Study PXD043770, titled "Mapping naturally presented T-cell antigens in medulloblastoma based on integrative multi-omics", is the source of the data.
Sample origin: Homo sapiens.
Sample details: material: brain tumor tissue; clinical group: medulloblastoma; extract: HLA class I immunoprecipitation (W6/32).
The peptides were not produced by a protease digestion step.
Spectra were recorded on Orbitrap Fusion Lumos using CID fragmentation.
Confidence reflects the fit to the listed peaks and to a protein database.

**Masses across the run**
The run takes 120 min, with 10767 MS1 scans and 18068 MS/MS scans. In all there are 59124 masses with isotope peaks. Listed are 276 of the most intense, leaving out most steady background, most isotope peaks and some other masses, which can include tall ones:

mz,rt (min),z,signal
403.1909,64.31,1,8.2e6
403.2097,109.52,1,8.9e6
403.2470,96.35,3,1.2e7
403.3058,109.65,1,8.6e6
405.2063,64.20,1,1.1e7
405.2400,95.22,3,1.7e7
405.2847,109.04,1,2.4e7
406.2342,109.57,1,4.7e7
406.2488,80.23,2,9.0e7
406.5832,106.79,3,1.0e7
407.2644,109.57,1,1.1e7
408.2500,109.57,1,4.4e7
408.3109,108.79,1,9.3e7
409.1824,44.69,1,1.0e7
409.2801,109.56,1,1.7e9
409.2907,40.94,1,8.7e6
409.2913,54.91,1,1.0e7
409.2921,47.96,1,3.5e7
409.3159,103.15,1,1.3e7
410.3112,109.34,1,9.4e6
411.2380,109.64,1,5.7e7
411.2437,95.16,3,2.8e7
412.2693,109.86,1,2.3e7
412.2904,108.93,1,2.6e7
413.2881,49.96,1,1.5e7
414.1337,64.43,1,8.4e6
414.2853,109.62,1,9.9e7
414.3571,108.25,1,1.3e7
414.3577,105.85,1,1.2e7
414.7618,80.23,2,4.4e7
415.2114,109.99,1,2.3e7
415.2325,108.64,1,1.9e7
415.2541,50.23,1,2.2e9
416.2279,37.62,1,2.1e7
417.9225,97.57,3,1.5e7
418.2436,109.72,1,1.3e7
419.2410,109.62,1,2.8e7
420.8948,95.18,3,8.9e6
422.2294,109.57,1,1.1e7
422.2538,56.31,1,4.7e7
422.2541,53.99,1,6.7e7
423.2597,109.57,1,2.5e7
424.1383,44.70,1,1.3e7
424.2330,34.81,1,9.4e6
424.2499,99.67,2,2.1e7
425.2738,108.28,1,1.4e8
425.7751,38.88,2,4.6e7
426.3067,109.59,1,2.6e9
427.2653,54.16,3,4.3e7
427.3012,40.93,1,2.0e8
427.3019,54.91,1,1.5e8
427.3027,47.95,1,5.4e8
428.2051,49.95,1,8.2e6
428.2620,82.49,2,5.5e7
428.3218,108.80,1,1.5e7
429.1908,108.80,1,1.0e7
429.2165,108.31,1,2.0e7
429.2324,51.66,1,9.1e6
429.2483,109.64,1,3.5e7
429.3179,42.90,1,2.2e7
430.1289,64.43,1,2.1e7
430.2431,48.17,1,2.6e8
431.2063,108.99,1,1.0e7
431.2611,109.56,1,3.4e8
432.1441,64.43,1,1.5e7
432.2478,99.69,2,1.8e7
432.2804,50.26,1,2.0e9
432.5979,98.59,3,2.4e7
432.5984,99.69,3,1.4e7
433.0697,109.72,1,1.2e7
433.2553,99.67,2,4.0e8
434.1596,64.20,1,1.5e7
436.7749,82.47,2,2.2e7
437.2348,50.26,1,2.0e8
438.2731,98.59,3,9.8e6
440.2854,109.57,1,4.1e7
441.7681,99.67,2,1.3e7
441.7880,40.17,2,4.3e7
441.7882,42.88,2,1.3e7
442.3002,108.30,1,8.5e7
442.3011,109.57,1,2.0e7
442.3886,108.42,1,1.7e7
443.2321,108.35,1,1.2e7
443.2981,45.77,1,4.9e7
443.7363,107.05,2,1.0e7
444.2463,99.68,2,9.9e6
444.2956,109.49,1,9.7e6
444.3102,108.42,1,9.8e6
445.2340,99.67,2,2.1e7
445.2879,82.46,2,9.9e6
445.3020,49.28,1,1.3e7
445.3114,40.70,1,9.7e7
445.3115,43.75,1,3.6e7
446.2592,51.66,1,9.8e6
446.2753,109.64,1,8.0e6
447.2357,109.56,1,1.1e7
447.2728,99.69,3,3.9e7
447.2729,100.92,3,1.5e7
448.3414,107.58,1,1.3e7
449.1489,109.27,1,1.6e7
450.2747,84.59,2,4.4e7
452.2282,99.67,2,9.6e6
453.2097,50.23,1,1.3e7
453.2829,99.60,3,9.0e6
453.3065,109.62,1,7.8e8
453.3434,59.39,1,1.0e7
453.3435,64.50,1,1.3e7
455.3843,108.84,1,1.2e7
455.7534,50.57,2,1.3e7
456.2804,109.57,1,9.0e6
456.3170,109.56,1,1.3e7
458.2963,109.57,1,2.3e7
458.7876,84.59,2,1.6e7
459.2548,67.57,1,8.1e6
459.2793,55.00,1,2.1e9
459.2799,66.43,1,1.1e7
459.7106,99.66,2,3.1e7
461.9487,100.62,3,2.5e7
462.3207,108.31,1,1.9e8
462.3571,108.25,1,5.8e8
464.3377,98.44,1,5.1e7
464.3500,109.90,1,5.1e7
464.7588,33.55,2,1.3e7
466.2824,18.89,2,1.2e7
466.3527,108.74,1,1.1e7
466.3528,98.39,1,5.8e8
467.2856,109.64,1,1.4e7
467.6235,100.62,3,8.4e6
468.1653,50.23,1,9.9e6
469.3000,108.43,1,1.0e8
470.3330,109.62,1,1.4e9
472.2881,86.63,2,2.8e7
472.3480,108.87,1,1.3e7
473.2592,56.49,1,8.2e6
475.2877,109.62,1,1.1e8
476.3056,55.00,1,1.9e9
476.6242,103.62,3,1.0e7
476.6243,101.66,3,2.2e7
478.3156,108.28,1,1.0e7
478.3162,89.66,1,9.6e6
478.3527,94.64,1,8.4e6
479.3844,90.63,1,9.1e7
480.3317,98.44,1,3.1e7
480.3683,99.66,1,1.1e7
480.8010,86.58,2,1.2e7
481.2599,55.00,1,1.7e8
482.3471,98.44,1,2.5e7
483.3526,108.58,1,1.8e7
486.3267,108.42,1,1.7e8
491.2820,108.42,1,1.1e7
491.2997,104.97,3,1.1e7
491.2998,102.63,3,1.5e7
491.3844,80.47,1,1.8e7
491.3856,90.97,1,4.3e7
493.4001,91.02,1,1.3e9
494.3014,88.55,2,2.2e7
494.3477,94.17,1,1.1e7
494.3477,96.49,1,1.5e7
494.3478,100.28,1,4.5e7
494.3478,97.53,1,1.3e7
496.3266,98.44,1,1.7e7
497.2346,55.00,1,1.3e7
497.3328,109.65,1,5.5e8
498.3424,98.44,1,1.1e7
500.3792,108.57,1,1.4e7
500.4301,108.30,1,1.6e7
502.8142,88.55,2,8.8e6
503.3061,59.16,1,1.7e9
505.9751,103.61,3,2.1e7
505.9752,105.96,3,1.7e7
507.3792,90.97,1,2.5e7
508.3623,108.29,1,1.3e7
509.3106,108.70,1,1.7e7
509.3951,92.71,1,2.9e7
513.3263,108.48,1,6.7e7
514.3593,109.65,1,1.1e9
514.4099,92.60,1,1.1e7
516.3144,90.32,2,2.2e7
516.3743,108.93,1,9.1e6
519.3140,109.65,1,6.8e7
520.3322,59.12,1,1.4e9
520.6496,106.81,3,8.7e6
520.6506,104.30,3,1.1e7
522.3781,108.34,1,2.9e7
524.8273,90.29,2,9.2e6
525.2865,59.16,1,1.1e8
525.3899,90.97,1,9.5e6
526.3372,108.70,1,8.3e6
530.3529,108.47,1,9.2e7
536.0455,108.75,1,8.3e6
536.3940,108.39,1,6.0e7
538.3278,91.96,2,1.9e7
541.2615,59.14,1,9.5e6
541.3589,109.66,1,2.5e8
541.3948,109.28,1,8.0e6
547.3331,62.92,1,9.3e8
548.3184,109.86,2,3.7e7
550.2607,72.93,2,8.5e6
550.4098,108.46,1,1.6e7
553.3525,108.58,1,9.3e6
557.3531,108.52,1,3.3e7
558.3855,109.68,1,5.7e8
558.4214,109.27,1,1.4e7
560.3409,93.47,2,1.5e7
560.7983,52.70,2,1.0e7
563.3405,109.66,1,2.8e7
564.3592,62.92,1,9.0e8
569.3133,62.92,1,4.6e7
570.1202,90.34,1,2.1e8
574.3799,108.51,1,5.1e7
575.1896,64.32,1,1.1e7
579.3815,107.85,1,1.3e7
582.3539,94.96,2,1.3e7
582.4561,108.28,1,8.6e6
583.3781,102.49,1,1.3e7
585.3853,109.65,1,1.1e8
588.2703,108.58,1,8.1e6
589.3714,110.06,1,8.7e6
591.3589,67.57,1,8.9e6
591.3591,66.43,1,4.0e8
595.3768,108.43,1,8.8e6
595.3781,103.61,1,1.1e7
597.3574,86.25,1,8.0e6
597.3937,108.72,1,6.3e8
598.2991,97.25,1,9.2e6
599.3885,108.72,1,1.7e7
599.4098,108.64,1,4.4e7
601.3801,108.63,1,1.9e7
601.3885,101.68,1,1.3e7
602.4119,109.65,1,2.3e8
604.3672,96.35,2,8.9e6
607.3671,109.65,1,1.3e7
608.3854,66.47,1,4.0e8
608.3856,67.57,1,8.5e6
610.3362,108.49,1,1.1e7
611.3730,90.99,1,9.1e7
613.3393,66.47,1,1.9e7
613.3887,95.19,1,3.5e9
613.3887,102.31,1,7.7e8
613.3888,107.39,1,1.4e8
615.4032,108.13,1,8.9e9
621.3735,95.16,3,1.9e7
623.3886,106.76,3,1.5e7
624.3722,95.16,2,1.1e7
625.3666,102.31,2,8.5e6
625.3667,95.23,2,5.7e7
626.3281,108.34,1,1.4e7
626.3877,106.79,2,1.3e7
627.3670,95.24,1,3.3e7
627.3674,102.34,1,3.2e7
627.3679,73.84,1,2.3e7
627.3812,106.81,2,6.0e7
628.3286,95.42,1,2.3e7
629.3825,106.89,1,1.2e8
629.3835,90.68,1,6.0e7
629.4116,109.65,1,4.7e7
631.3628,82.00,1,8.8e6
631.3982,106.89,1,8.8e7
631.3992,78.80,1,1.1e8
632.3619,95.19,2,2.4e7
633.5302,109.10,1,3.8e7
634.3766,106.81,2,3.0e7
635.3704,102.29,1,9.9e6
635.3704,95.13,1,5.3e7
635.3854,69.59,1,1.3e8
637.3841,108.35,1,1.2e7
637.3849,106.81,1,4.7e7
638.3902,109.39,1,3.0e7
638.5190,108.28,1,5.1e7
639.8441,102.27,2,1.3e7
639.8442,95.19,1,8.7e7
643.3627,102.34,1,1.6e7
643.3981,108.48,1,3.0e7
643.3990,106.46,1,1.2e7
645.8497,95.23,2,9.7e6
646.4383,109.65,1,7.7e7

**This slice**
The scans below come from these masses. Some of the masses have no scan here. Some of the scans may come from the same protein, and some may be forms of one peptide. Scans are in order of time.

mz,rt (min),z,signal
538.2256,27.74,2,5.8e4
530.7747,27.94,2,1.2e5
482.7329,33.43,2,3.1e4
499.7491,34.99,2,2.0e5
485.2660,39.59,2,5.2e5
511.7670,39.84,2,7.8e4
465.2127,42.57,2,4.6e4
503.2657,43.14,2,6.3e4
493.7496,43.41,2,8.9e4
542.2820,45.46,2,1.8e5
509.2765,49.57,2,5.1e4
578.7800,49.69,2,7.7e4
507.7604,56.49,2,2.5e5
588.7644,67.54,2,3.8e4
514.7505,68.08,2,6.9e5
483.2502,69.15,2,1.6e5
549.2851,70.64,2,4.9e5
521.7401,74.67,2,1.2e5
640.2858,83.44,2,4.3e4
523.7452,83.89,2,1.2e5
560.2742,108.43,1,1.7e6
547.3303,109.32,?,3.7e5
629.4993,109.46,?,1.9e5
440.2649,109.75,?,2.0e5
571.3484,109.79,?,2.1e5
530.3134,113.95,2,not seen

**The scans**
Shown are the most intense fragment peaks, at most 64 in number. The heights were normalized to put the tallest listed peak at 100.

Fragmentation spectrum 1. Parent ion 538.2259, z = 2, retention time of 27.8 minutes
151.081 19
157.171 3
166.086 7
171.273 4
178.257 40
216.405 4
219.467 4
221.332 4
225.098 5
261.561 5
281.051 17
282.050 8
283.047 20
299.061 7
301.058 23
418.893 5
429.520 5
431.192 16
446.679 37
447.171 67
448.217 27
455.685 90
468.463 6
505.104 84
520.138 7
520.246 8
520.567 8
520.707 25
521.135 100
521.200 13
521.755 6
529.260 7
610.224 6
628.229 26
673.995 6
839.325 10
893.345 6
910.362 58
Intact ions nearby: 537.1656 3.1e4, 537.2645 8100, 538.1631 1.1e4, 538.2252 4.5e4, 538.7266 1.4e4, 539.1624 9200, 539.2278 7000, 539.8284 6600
Candidates:
1. SHSDNSPNAF (fair, 80%)
2. another sequence or form (speculative, 20%)
Labelled peaks:
* 166.086 = y1
* 225.098 = b2
* 431.192 = y4-NH3
* 446.679 = b9-H2O++
* 447.171 = b9-NH3++
* 448.217 = y4
* 455.685 = b9++
* 610.224 = b6-H2O
* 628.229 = b6
* 839.325 = b8
* 910.362 = b9

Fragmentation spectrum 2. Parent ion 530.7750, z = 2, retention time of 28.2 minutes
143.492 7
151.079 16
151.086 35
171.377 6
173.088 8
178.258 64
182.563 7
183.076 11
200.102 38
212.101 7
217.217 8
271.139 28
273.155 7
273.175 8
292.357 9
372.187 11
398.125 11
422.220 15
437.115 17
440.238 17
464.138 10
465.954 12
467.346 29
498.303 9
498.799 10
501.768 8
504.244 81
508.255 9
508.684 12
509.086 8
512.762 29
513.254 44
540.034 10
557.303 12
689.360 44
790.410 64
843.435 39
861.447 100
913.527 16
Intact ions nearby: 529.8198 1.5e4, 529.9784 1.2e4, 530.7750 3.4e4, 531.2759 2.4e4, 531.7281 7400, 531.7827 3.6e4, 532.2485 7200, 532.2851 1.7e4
Candidates:
1. AQATGKPPQY (firm, 99%)
Labelled peaks:
* 183.076 = b2-NH3
* 200.102 = b2
* 271.139 = b3
* 372.187 = b4
* 422.220 = y8-H2O++
* 440.238 = b9++
* 504.244 = y4
* 557.303 = b6
* 689.360 = y6
* 790.410 = y7
* 843.435 = y8-H2O
* 861.447 = y8

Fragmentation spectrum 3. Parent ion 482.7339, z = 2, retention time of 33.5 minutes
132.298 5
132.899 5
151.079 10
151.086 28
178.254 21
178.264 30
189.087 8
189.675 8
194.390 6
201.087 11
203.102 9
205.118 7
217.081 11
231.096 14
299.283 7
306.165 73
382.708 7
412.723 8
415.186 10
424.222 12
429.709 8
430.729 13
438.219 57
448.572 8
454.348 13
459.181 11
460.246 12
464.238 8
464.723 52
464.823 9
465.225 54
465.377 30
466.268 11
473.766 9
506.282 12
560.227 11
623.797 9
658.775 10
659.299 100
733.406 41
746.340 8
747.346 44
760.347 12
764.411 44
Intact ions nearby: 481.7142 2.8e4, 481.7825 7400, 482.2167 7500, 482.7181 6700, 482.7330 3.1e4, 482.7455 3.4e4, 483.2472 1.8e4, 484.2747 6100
Candidates:
1. SENQTVTSV (firm, 99%)
Labelled peaks:
* 189.087 = a2
* 205.118 = y2
* 217.081 = b2
* 306.165 = y3
* 459.181 = b4
* 506.282 = y5
* 560.227 = b5
* 659.299 = b6
* 760.347 = b7

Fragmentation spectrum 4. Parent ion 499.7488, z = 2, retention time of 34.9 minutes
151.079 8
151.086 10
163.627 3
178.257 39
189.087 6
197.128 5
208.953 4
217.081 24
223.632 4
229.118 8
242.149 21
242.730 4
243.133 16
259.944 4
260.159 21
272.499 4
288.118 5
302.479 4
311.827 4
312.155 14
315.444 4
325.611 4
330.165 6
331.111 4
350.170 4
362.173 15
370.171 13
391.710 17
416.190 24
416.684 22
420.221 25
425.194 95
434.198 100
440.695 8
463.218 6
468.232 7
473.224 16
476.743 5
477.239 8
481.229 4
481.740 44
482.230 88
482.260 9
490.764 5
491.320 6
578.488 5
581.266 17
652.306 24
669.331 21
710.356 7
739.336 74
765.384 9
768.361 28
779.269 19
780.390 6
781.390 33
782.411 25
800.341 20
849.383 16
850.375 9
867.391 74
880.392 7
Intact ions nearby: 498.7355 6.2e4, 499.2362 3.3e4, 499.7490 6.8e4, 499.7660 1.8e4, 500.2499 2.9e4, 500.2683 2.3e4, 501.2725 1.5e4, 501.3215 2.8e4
Candidates:
1. DTINHASQL (firm, 99%)
Labelled peaks:
* 189.087 = a2
* 217.081 = b2
* 242.149 = y2-H2O
* 243.133 = y2-NH3
* 260.159 = y2
* 312.155 = b3-H2O
* 330.165 = b3
* 370.171 = b7++
* 391.710 = y7++
* 425.194 = b8-H2O++
* 434.198 = b8++
* 581.266 = b5
* 652.306 = b6
* 669.331 = y6
* 739.336 = b7
* 765.384 = y7-NH3
* 782.411 = y7
* 849.383 = b8-H2O
* 850.375 = b8-NH3
* 867.391 = b8

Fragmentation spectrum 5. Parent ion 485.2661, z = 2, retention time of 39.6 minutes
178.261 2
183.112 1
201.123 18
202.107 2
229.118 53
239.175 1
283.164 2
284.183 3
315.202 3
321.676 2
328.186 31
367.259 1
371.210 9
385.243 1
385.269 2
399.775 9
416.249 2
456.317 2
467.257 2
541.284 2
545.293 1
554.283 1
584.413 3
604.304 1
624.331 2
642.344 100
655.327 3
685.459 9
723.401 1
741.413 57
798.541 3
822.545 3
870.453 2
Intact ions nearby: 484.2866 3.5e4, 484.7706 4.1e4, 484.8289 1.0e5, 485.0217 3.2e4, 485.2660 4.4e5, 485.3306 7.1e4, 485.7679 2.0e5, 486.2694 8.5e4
Candidates:
1. VEVPETPKA (firm, 99%)
Labelled peaks:
* 201.123 = a2
* 229.118 = b2
* 315.202 = y3
* 321.676 = y6++
* 328.186 = b3
* 371.210 = y7++
* 416.249 = y4
* 545.293 = y5
* 554.283 = b5
* 624.331 = y6-H2O
* 642.344 = y6
* 655.327 = b6
* 723.401 = y7-H2O
* 741.413 = y7
* 870.453 = y8

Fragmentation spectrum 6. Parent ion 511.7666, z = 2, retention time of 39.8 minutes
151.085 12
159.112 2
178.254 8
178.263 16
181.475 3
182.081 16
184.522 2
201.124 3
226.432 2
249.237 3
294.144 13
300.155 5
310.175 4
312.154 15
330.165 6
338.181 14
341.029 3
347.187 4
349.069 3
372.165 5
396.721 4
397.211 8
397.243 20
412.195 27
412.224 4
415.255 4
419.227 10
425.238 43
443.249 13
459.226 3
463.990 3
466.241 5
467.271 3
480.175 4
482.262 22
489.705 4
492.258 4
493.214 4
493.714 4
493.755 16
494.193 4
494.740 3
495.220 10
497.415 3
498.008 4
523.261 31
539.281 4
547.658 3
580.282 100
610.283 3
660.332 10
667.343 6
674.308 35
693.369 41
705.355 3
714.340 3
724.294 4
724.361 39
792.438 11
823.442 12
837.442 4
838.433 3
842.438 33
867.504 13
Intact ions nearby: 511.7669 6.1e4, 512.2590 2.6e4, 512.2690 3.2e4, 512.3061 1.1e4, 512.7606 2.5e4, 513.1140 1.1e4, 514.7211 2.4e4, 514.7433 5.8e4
Candidates:
1. ETVLGGQRY (firm, 99%)
Labelled peaks:
* 182.081 = y1
* 201.124 = int. TV
* 312.154 = b3-H2O
* 330.165 = b3
* 338.181 = y2
* 347.187 = y6++
* 396.721 = y7++
* 412.224 = b8-H2O++
* 415.255 = a4
* 425.238 = b4-H2O
* 443.249 = b4
* 466.241 = y3
* 482.262 = b5-H2O
* 523.261 = y4
* 539.281 = b6-H2O
* 580.282 = y5
* 667.343 = b7-H2O
* 693.369 = y6
* 792.438 = y7
* 823.442 = b8-H2O
Probably co-isolated: DAIGGNVSKY (2+, m/z 512.26): b3 300.155, y2 310.175, b8 714.340, y7 724.361, y8 837.442, b9 842.438

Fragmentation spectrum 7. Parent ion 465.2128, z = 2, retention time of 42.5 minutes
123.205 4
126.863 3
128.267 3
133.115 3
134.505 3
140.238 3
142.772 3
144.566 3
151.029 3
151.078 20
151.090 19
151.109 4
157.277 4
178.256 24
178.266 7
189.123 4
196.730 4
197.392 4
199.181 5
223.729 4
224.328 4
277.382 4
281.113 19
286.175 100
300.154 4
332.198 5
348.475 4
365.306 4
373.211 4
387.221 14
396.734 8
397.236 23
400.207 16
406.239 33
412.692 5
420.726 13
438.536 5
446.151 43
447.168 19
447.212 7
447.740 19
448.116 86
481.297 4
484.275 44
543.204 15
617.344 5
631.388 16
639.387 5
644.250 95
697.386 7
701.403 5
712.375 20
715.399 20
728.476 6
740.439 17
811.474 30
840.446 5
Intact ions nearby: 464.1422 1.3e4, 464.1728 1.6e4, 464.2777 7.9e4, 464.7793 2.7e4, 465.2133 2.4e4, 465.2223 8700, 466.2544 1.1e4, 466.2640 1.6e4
Candidates:
1. SEDNPTPGI (good, 95%)
Labelled peaks:
* 189.123 = y2
* 286.175 = y3
* 387.221 = y4
* 446.151 = b4
* 484.275 = y5
* 543.204 = b5
* 644.250 = b6

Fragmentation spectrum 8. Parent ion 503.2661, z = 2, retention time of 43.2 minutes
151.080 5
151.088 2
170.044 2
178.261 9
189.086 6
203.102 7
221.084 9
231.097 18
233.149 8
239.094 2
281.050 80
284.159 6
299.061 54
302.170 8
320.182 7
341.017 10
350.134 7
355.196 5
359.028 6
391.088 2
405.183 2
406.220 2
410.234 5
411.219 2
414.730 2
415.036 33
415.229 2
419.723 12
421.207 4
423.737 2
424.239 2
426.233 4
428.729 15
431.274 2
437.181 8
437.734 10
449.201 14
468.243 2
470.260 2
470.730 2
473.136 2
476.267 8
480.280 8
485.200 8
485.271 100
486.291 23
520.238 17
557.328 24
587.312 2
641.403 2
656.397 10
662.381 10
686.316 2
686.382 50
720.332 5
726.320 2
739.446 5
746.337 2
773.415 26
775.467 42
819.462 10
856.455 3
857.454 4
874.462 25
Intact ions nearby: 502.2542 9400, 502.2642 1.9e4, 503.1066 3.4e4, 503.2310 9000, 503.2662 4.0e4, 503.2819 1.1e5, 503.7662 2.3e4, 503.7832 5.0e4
Candidates:
1. GEYVAPEKI (good, 90%)
Labelled peaks:
* 350.134 = b3
* 410.234 = y7++
* 421.207 = a4
* 449.201 = b4
* 486.291 = y4
* 520.238 = b5
* 557.328 = y5
* 656.397 = y6
* 746.337 = b7
* 819.462 = y7

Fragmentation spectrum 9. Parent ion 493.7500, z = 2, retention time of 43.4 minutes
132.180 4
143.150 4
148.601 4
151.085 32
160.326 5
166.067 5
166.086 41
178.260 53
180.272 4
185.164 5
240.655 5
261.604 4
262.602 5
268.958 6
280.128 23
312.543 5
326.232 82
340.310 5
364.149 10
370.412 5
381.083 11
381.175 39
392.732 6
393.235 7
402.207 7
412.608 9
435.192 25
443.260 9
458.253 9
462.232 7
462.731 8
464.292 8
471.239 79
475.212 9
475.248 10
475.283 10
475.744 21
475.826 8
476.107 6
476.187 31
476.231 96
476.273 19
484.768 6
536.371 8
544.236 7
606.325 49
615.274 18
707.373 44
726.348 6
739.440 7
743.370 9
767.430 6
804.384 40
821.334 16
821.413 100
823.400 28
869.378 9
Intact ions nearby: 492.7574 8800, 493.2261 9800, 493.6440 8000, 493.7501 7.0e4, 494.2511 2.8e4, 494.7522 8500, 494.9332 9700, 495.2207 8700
Candidates:
1. GSVKAYTNF (firm, 99%)
Labelled peaks:
* 166.086 = y1
* 280.128 = y2
* 364.149 = y3-NH3
* 381.175 = y3
* 402.207 = b8-H2O++
* 443.260 = b5
* 544.236 = y4
* 606.325 = b6
* 615.274 = y5
* 707.373 = b7
* 726.348 = y6-NH3
* 743.370 = y6
* 804.384 = b8-NH3
* 821.413 = b8

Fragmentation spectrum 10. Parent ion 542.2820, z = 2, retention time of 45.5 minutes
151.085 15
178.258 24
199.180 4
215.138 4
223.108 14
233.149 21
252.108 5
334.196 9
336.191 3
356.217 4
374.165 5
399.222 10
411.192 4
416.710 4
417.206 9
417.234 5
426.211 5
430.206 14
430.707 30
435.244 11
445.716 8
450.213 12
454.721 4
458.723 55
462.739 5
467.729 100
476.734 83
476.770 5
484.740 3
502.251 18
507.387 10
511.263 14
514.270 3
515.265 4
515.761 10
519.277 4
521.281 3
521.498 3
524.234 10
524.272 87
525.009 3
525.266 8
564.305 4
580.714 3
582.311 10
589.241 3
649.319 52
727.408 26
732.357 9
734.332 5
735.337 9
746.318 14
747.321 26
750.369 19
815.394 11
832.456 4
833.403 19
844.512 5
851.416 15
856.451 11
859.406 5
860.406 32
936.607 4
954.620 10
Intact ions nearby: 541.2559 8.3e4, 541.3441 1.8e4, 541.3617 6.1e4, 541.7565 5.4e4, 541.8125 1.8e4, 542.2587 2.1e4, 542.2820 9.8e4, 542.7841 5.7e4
Candidates:
1. NHHLFTTTI (firm, 99%)
Labelled peaks:
* 215.138 = y2-H2O
* 233.149 = y2
* 252.108 = b2
* 334.196 = y3
* 417.206 = b7-H2O++
* 417.234 = y4-H2O
* 426.211 = b7++
* 435.244 = y4
* 467.729 = b8-H2O++
* 476.734 = b8++
* 502.251 = b4
* 564.305 = y5-H2O
* 582.311 = y5
* 649.319 = b5
* 732.357 = b6-H2O
* 750.369 = b6
* 832.456 = y7
* 833.403 = b7-H2O
* 851.416 = b7

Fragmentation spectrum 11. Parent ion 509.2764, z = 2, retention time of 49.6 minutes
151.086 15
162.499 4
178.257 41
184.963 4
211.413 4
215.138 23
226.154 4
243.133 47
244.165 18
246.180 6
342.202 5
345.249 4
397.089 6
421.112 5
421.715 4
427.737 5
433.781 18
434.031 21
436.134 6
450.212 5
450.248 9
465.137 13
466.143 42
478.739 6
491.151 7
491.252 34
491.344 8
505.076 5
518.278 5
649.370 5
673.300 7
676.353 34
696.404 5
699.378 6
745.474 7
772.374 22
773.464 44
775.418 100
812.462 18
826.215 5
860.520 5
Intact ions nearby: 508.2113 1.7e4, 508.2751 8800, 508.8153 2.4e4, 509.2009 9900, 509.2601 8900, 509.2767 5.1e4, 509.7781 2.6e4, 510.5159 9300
Candidates:
1. LEVSEDVKV (firm, 99%)
Labelled peaks:
* 215.138 = a2
* 243.133 = b2
* 246.180 = y2
* 342.202 = b3
* 345.249 = y3
* 673.300 = b6
* 676.353 = y6
* 772.374 = b7
* 775.418 = y7

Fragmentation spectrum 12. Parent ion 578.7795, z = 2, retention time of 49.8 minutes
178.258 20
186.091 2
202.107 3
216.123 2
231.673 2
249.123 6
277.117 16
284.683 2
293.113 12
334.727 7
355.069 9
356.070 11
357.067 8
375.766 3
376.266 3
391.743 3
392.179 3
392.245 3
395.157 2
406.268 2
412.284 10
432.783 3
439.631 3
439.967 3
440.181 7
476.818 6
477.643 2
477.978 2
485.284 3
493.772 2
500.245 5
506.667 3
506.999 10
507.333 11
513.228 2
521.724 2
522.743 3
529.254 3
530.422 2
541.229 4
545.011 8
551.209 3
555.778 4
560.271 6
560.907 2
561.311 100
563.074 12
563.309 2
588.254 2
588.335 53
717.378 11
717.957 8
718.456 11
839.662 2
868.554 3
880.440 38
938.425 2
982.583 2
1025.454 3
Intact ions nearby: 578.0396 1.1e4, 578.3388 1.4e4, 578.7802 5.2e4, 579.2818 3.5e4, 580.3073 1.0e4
Candidates:
1. FEYEPGKSSI (firm, 99%)
Labelled peaks:
* 249.123 = a2
* 277.117 = b2
* 440.181 = b3
* 513.228 = b9++
* 551.209 = b4-H2O
* 588.335 = y6
* 717.378 = y7
* 880.440 = y8
* 938.425 = b8
* 1025.454 = b9

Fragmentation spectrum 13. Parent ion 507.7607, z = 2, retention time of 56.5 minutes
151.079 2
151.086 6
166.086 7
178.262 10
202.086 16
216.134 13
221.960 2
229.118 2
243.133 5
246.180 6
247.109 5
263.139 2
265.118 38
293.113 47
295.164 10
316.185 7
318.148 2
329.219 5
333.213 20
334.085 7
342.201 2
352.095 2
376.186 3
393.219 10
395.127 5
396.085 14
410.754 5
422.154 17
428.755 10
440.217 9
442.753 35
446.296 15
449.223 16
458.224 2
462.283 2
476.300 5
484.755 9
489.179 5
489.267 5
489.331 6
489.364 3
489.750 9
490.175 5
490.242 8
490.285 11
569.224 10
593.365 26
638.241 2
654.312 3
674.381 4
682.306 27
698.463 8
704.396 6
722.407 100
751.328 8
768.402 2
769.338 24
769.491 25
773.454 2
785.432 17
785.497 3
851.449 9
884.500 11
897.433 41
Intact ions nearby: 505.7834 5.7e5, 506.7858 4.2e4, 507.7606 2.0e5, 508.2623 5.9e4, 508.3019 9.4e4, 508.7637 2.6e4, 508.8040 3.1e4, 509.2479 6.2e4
Candidates:
1. YEEFLSKV (firm, 99%)
Labelled peaks:
* 216.134 = int. SK
* 246.180 = y2
* 265.118 = a2
* 293.113 = b2
* 316.185 = y3-NH3
* 329.219 = int. LSK
* 333.213 = y3
* 422.154 = b3
* 440.217 = b7-H2O++
* 446.296 = y4
* 449.223 = b7++
* 569.224 = b4
* 593.365 = y5
* 654.312 = a5
* 682.306 = b5
* 704.396 = y6-H2O
* 722.407 = y6
* 751.328 = b6-H2O
* 769.338 = b6
* 851.449 = y7
* 897.433 = b7

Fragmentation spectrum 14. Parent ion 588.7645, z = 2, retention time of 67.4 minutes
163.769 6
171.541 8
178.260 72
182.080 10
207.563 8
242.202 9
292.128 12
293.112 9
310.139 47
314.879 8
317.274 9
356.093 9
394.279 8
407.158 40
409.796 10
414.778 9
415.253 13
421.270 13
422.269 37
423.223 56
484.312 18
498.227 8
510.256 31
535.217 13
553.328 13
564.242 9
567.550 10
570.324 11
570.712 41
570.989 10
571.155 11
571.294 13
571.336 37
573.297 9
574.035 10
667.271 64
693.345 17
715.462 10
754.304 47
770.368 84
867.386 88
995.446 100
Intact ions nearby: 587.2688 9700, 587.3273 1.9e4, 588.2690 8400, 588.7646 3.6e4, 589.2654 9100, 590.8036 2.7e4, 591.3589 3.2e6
Candidates:
1. DQYPYSIQY (firm, 99%)
Labelled peaks:
* 182.080 = y1
* 292.128 = y2-H2O
* 293.112 = y2-NH3
* 310.139 = y2
* 407.158 = b3
* 423.223 = y3
* 510.256 = y4
* 667.271 = b5
* 754.304 = b6
* 770.368 = y6
* 867.386 = b7
* 995.446 = b8

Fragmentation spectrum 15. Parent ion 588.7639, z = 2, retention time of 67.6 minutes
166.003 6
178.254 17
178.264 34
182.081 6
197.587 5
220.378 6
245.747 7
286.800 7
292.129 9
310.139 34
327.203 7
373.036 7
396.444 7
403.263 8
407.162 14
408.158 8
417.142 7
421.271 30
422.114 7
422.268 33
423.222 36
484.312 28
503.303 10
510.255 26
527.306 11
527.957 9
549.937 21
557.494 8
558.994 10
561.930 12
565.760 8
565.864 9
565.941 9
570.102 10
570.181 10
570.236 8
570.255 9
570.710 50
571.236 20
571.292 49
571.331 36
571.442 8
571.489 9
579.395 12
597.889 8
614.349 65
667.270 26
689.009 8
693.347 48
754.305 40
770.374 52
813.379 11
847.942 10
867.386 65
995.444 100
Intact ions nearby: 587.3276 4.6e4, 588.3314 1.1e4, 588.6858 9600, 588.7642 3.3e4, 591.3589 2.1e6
The same precursor as scan 14 and at about the same time. Recurring here: scan 14's b6, b7, b8, y1, y2, y3, y4 and y6.
Candidates:
1. DQYPYSIQY (firm, 99%)
Labelled peaks:
* 182.081 = y1
* 292.129 = y2-H2O
* 310.139 = y2
* 423.222 = y3
* 510.255 = y4
* 667.270 = b5
* 754.305 = b6
* 770.374 = y6
* 867.386 = b7
* 995.444 = b8

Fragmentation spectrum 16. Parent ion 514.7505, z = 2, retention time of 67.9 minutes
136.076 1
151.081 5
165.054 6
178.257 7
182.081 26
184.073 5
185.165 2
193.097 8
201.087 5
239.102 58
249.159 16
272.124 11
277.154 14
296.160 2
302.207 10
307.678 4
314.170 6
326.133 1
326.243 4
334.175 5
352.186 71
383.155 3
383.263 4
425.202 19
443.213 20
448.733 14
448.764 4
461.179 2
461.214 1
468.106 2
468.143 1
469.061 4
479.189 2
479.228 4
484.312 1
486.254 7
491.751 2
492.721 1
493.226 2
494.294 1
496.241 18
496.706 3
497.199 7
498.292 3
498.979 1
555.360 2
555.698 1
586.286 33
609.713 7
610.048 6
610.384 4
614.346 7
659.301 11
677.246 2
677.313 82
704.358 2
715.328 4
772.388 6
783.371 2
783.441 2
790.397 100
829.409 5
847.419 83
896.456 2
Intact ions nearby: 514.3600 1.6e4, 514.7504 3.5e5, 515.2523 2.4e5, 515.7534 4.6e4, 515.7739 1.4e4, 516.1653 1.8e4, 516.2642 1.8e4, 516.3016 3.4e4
Candidates:
1. EIAEAYLGY (firm, 98%)
Labelled peaks:
* 136.076 = immonium Y
* 182.081 = y1
* 201.087 = int. AE
* 239.102 = y2
* 249.159 = int. YL-CO
* 272.124 = int. AEA
* 277.154 = int. YL
* 296.160 = b3-H2O
* 314.170 = b3
* 334.175 = y3-H2O
* 352.186 = y3
* 425.202 = b4-H2O
* 443.213 = b4
* 496.241 = b5-H2O
* 586.286 = y5
* 659.301 = b6-H2O
* 677.313 = b6
* 715.328 = y6
* 772.388 = b7-H2O
* 790.397 = b7
* 829.409 = b8-H2O
* 847.419 = b8

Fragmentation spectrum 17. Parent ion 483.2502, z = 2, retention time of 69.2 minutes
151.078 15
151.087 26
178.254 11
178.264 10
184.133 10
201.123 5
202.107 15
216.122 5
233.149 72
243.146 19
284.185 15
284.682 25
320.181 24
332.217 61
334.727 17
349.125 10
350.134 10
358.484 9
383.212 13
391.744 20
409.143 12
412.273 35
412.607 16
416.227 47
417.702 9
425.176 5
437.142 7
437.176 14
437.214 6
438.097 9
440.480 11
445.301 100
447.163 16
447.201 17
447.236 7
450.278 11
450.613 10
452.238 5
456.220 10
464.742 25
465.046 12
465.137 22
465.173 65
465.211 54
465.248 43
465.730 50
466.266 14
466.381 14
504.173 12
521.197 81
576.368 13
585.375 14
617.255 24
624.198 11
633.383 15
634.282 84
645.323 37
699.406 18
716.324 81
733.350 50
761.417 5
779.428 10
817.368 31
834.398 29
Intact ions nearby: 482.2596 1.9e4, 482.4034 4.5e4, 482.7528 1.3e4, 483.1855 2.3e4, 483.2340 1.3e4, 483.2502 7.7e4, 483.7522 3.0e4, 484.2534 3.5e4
Candidates:
1. GEYGNLVTI (firm, 98%)
Labelled peaks:
* 201.123 = int. VT
* 233.149 = y2
* 332.217 = y3
* 350.134 = b3
* 445.301 = y4
* 504.173 = b5-NH3
* 521.197 = b5
* 617.255 = b6-NH3
* 634.282 = b6
* 716.324 = b7-NH3
* 733.350 = b7
* 761.417 = y7-H2O
* 779.428 = y7
* 817.368 = b8-NH3
* 834.398 = b8

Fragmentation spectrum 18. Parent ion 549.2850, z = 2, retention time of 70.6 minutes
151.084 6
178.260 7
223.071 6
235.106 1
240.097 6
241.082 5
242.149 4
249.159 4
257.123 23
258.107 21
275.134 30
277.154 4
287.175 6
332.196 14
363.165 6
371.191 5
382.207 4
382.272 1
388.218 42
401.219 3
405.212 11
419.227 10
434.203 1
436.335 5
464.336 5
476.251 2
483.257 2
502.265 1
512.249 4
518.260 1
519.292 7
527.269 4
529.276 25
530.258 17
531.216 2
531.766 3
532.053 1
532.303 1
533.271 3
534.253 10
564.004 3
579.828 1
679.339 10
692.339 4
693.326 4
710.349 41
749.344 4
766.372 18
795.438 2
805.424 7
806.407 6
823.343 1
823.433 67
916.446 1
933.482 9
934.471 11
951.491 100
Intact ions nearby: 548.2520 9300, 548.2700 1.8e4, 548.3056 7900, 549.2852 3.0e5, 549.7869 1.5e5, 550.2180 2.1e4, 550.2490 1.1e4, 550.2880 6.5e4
Candidates:
1. IAFSQYLQQ (firm, 99%)
Labelled peaks:
* 235.106 = int. FS
* 242.149 = int. LQ
* 249.159 = int. YL-CO
* 257.123 = y2-H2O
* 258.107 = y2-NH3
* 275.134 = y2
* 277.154 = int. YL
* 332.196 = b3
* 363.165 = int. FSQ
* 371.191 = y3-NH3
* 388.218 = y3
* 401.219 = b4-H2O
* 405.212 = int. QYL
* 419.227 = b4
* 434.203 = int. AFSQ
* 529.276 = b5-H2O
* 530.258 = b5-NH3
* 533.271 = y4-H2O
* 534.253 = y4-NH3
* 679.339 = y5
* 692.339 = b6-H2O
* 693.326 = b6-NH3
* 710.349 = b6
* 749.344 = y6-NH3
* 766.372 = y6
* 795.438 = a7
* 805.424 = b7-H2O
* 806.407 = b7-NH3
* 823.433 = b7
* 933.482 = b8-H2O
* 934.471 = b8-NH3
* 951.491 = b8

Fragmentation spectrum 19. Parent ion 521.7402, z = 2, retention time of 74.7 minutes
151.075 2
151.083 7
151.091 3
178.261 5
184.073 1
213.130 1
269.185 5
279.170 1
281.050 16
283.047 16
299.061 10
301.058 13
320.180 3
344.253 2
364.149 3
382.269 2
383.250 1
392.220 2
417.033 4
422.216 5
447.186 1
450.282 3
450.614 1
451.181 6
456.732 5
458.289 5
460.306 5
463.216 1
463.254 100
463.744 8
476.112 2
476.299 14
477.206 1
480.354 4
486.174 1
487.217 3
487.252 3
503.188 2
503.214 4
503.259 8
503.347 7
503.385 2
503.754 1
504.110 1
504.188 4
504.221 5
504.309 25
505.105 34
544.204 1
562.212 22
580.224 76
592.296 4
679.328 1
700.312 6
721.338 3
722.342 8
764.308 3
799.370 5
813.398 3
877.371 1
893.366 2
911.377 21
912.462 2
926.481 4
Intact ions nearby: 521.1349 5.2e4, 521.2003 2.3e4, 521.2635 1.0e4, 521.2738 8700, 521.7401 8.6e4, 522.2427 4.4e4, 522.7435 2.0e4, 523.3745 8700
Candidates:
1. SEFSEPSFI (firm, 99%)
Labelled peaks:
* 279.170 = y2
* 364.149 = b3
* 451.181 = b4
* 463.254 = y4
* 562.212 = b5-H2O
* 580.224 = b5
* 592.296 = y5
* 679.328 = y6
* 764.308 = b7
* 893.366 = b8-H2O
* 911.377 = b8

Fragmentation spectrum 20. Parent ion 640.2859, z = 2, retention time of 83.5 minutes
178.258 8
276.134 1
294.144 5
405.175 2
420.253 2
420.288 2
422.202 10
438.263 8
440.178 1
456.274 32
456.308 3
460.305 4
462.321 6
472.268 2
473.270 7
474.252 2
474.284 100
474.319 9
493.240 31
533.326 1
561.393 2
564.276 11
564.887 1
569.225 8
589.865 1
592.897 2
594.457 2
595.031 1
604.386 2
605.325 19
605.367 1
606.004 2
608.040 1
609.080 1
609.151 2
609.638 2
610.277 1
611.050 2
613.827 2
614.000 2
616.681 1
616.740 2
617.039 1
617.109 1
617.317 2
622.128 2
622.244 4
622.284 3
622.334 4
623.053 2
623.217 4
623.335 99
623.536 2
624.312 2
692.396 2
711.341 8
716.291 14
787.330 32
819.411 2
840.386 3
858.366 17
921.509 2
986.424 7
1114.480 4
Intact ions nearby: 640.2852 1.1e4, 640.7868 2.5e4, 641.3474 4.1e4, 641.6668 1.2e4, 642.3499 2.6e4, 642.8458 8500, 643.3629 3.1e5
Candidates:
1. YEFEFAAQQF (firm, 99%)
Labelled peaks:
* 276.134 = y2-H2O
* 294.144 = y2
* 405.175 = y3-NH3
* 422.202 = y3
* 440.178 = b3
* 493.240 = y4
* 564.276 = y5
* 569.225 = b4
* 711.341 = y6
* 716.291 = b5
* 787.330 = b6
* 840.386 = y7
* 858.366 = b7
* 986.424 = b8
* 1114.480 = b9

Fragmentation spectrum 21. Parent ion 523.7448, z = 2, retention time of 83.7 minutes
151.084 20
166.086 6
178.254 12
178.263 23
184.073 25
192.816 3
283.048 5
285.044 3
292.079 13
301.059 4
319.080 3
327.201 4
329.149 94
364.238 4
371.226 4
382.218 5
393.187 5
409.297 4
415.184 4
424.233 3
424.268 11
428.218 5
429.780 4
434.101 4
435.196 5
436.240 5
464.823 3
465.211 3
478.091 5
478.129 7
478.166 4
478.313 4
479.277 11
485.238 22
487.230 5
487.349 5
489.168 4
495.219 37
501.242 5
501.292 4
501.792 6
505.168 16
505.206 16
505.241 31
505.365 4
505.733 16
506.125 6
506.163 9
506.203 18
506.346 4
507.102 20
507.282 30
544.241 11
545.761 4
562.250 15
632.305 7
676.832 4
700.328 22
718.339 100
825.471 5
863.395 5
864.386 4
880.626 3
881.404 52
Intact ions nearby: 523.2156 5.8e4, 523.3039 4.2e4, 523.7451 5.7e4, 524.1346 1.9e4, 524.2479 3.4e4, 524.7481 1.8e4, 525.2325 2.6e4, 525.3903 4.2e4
Candidates:
1. ETPSFGVYF (firm, 99%)
Labelled peaks:
* 166.086 = y1
* 329.149 = y2
* 415.184 = b4
* 428.218 = y3
* 485.238 = y4
* 544.241 = b5-H2O
* 562.250 = b5
* 632.305 = y5
* 700.328 = b7-H2O
* 718.339 = b7
* 863.395 = b8-H2O
* 881.404 = b8

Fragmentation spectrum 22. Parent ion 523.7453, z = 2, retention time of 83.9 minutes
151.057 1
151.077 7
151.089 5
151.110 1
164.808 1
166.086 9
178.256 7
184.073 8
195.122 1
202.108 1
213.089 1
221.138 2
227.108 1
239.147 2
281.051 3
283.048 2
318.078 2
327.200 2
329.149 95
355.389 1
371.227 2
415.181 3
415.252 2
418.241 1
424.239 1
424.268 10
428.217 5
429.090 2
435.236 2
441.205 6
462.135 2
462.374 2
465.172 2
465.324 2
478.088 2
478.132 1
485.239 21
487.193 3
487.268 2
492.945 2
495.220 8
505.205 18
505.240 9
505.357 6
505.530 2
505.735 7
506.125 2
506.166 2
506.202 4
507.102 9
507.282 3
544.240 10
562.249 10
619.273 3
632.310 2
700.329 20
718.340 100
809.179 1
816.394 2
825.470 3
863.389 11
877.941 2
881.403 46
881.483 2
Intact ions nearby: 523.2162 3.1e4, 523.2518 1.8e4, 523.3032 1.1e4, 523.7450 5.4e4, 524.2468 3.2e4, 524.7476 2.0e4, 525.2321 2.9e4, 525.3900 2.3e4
The same precursor as scan 21 and at about the same time. The peaks in common include that scan's b5, b7, b8, y1, y2, y3, y4 and y5.
Candidates:
1. ETPSFGVYF (firm, 99%)
Labelled peaks:
* 166.086 = y1
* 213.089 = b2-H2O
* 329.149 = y2
* 415.181 = b4
* 428.217 = y3
* 485.239 = y4
* 544.240 = b5-H2O
* 562.249 = b5
* 619.273 = b6
* 632.310 = y5
* 700.329 = b7-H2O
* 718.340 = b7
* 816.394 = y7
* 863.389 = b8-H2O
* 881.403 = b8

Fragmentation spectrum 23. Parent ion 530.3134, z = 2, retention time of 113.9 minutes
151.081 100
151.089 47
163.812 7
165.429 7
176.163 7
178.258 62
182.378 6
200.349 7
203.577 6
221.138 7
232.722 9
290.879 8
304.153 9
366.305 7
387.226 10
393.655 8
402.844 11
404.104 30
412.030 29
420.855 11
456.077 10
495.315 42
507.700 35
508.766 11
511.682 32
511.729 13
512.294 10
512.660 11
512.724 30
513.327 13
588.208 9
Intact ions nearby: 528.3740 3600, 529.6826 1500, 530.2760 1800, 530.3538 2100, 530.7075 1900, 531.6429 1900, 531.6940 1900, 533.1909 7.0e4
Candidates: none found

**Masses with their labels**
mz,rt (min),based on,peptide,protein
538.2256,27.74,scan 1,SHSDNSPNAF (uncertain),"SORBS2, if the peptide is right"
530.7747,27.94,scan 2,AQATGKPPQY,MIF
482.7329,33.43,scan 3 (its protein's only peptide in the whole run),SENQTVTSV,SLC39A10 (rests on one peptide)
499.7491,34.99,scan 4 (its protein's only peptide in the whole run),DTINHASQL,LAMA4 (rests on one peptide)
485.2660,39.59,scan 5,VEVPETPKA,MAGED2
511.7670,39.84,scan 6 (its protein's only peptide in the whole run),ETVLGGQRY,PRICKLE1 (or a close relative) (rests on one peptide)
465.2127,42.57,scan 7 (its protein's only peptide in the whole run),SEDNPTPGI,LGMN (rests on one peptide)
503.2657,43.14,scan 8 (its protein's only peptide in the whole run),GEYVAPEKI,ACSL6 (rests on one peptide)
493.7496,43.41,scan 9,GSVKAYTNF,ANXA2 (or a close relative)
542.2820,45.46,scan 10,NHHLFTTTI,TJP1
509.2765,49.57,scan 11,LEVSEDVKV,MAGED2
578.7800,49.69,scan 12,FEYEPGKSSI,SORBS2
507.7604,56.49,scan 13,YEEFLSKV,PRKAR1A (or a close relative)
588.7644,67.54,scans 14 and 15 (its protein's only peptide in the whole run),DQYPYSIQY,USH2A (rests on one peptide)
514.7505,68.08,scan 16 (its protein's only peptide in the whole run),EIAEAYLGY,HSPA1A (rests on one peptide)
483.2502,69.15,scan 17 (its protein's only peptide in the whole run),GEYGNLVTI,ATM (rests on one peptide)
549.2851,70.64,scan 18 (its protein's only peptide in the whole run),IAFSQYLQQ,"ALB of Bos taurus, a contaminant (rests on one peptide)"
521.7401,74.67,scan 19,SEFSEPSFI,ETS1
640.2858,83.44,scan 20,YEFEFAAQQF,HYAL2
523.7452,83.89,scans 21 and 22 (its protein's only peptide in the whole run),ETPSFGVYF,SLC25A29 (rests on one peptide)
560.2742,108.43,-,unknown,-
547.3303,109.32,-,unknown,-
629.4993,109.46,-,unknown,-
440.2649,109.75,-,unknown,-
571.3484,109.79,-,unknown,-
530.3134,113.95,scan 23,unknown,-

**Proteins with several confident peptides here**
- Scans 5 and 11: 2 peptides of Melanoma-associated antigen D2 (MAGED2, Q9UNF1). These scans cover residues 37-45 and 49-57 of its 606 residues.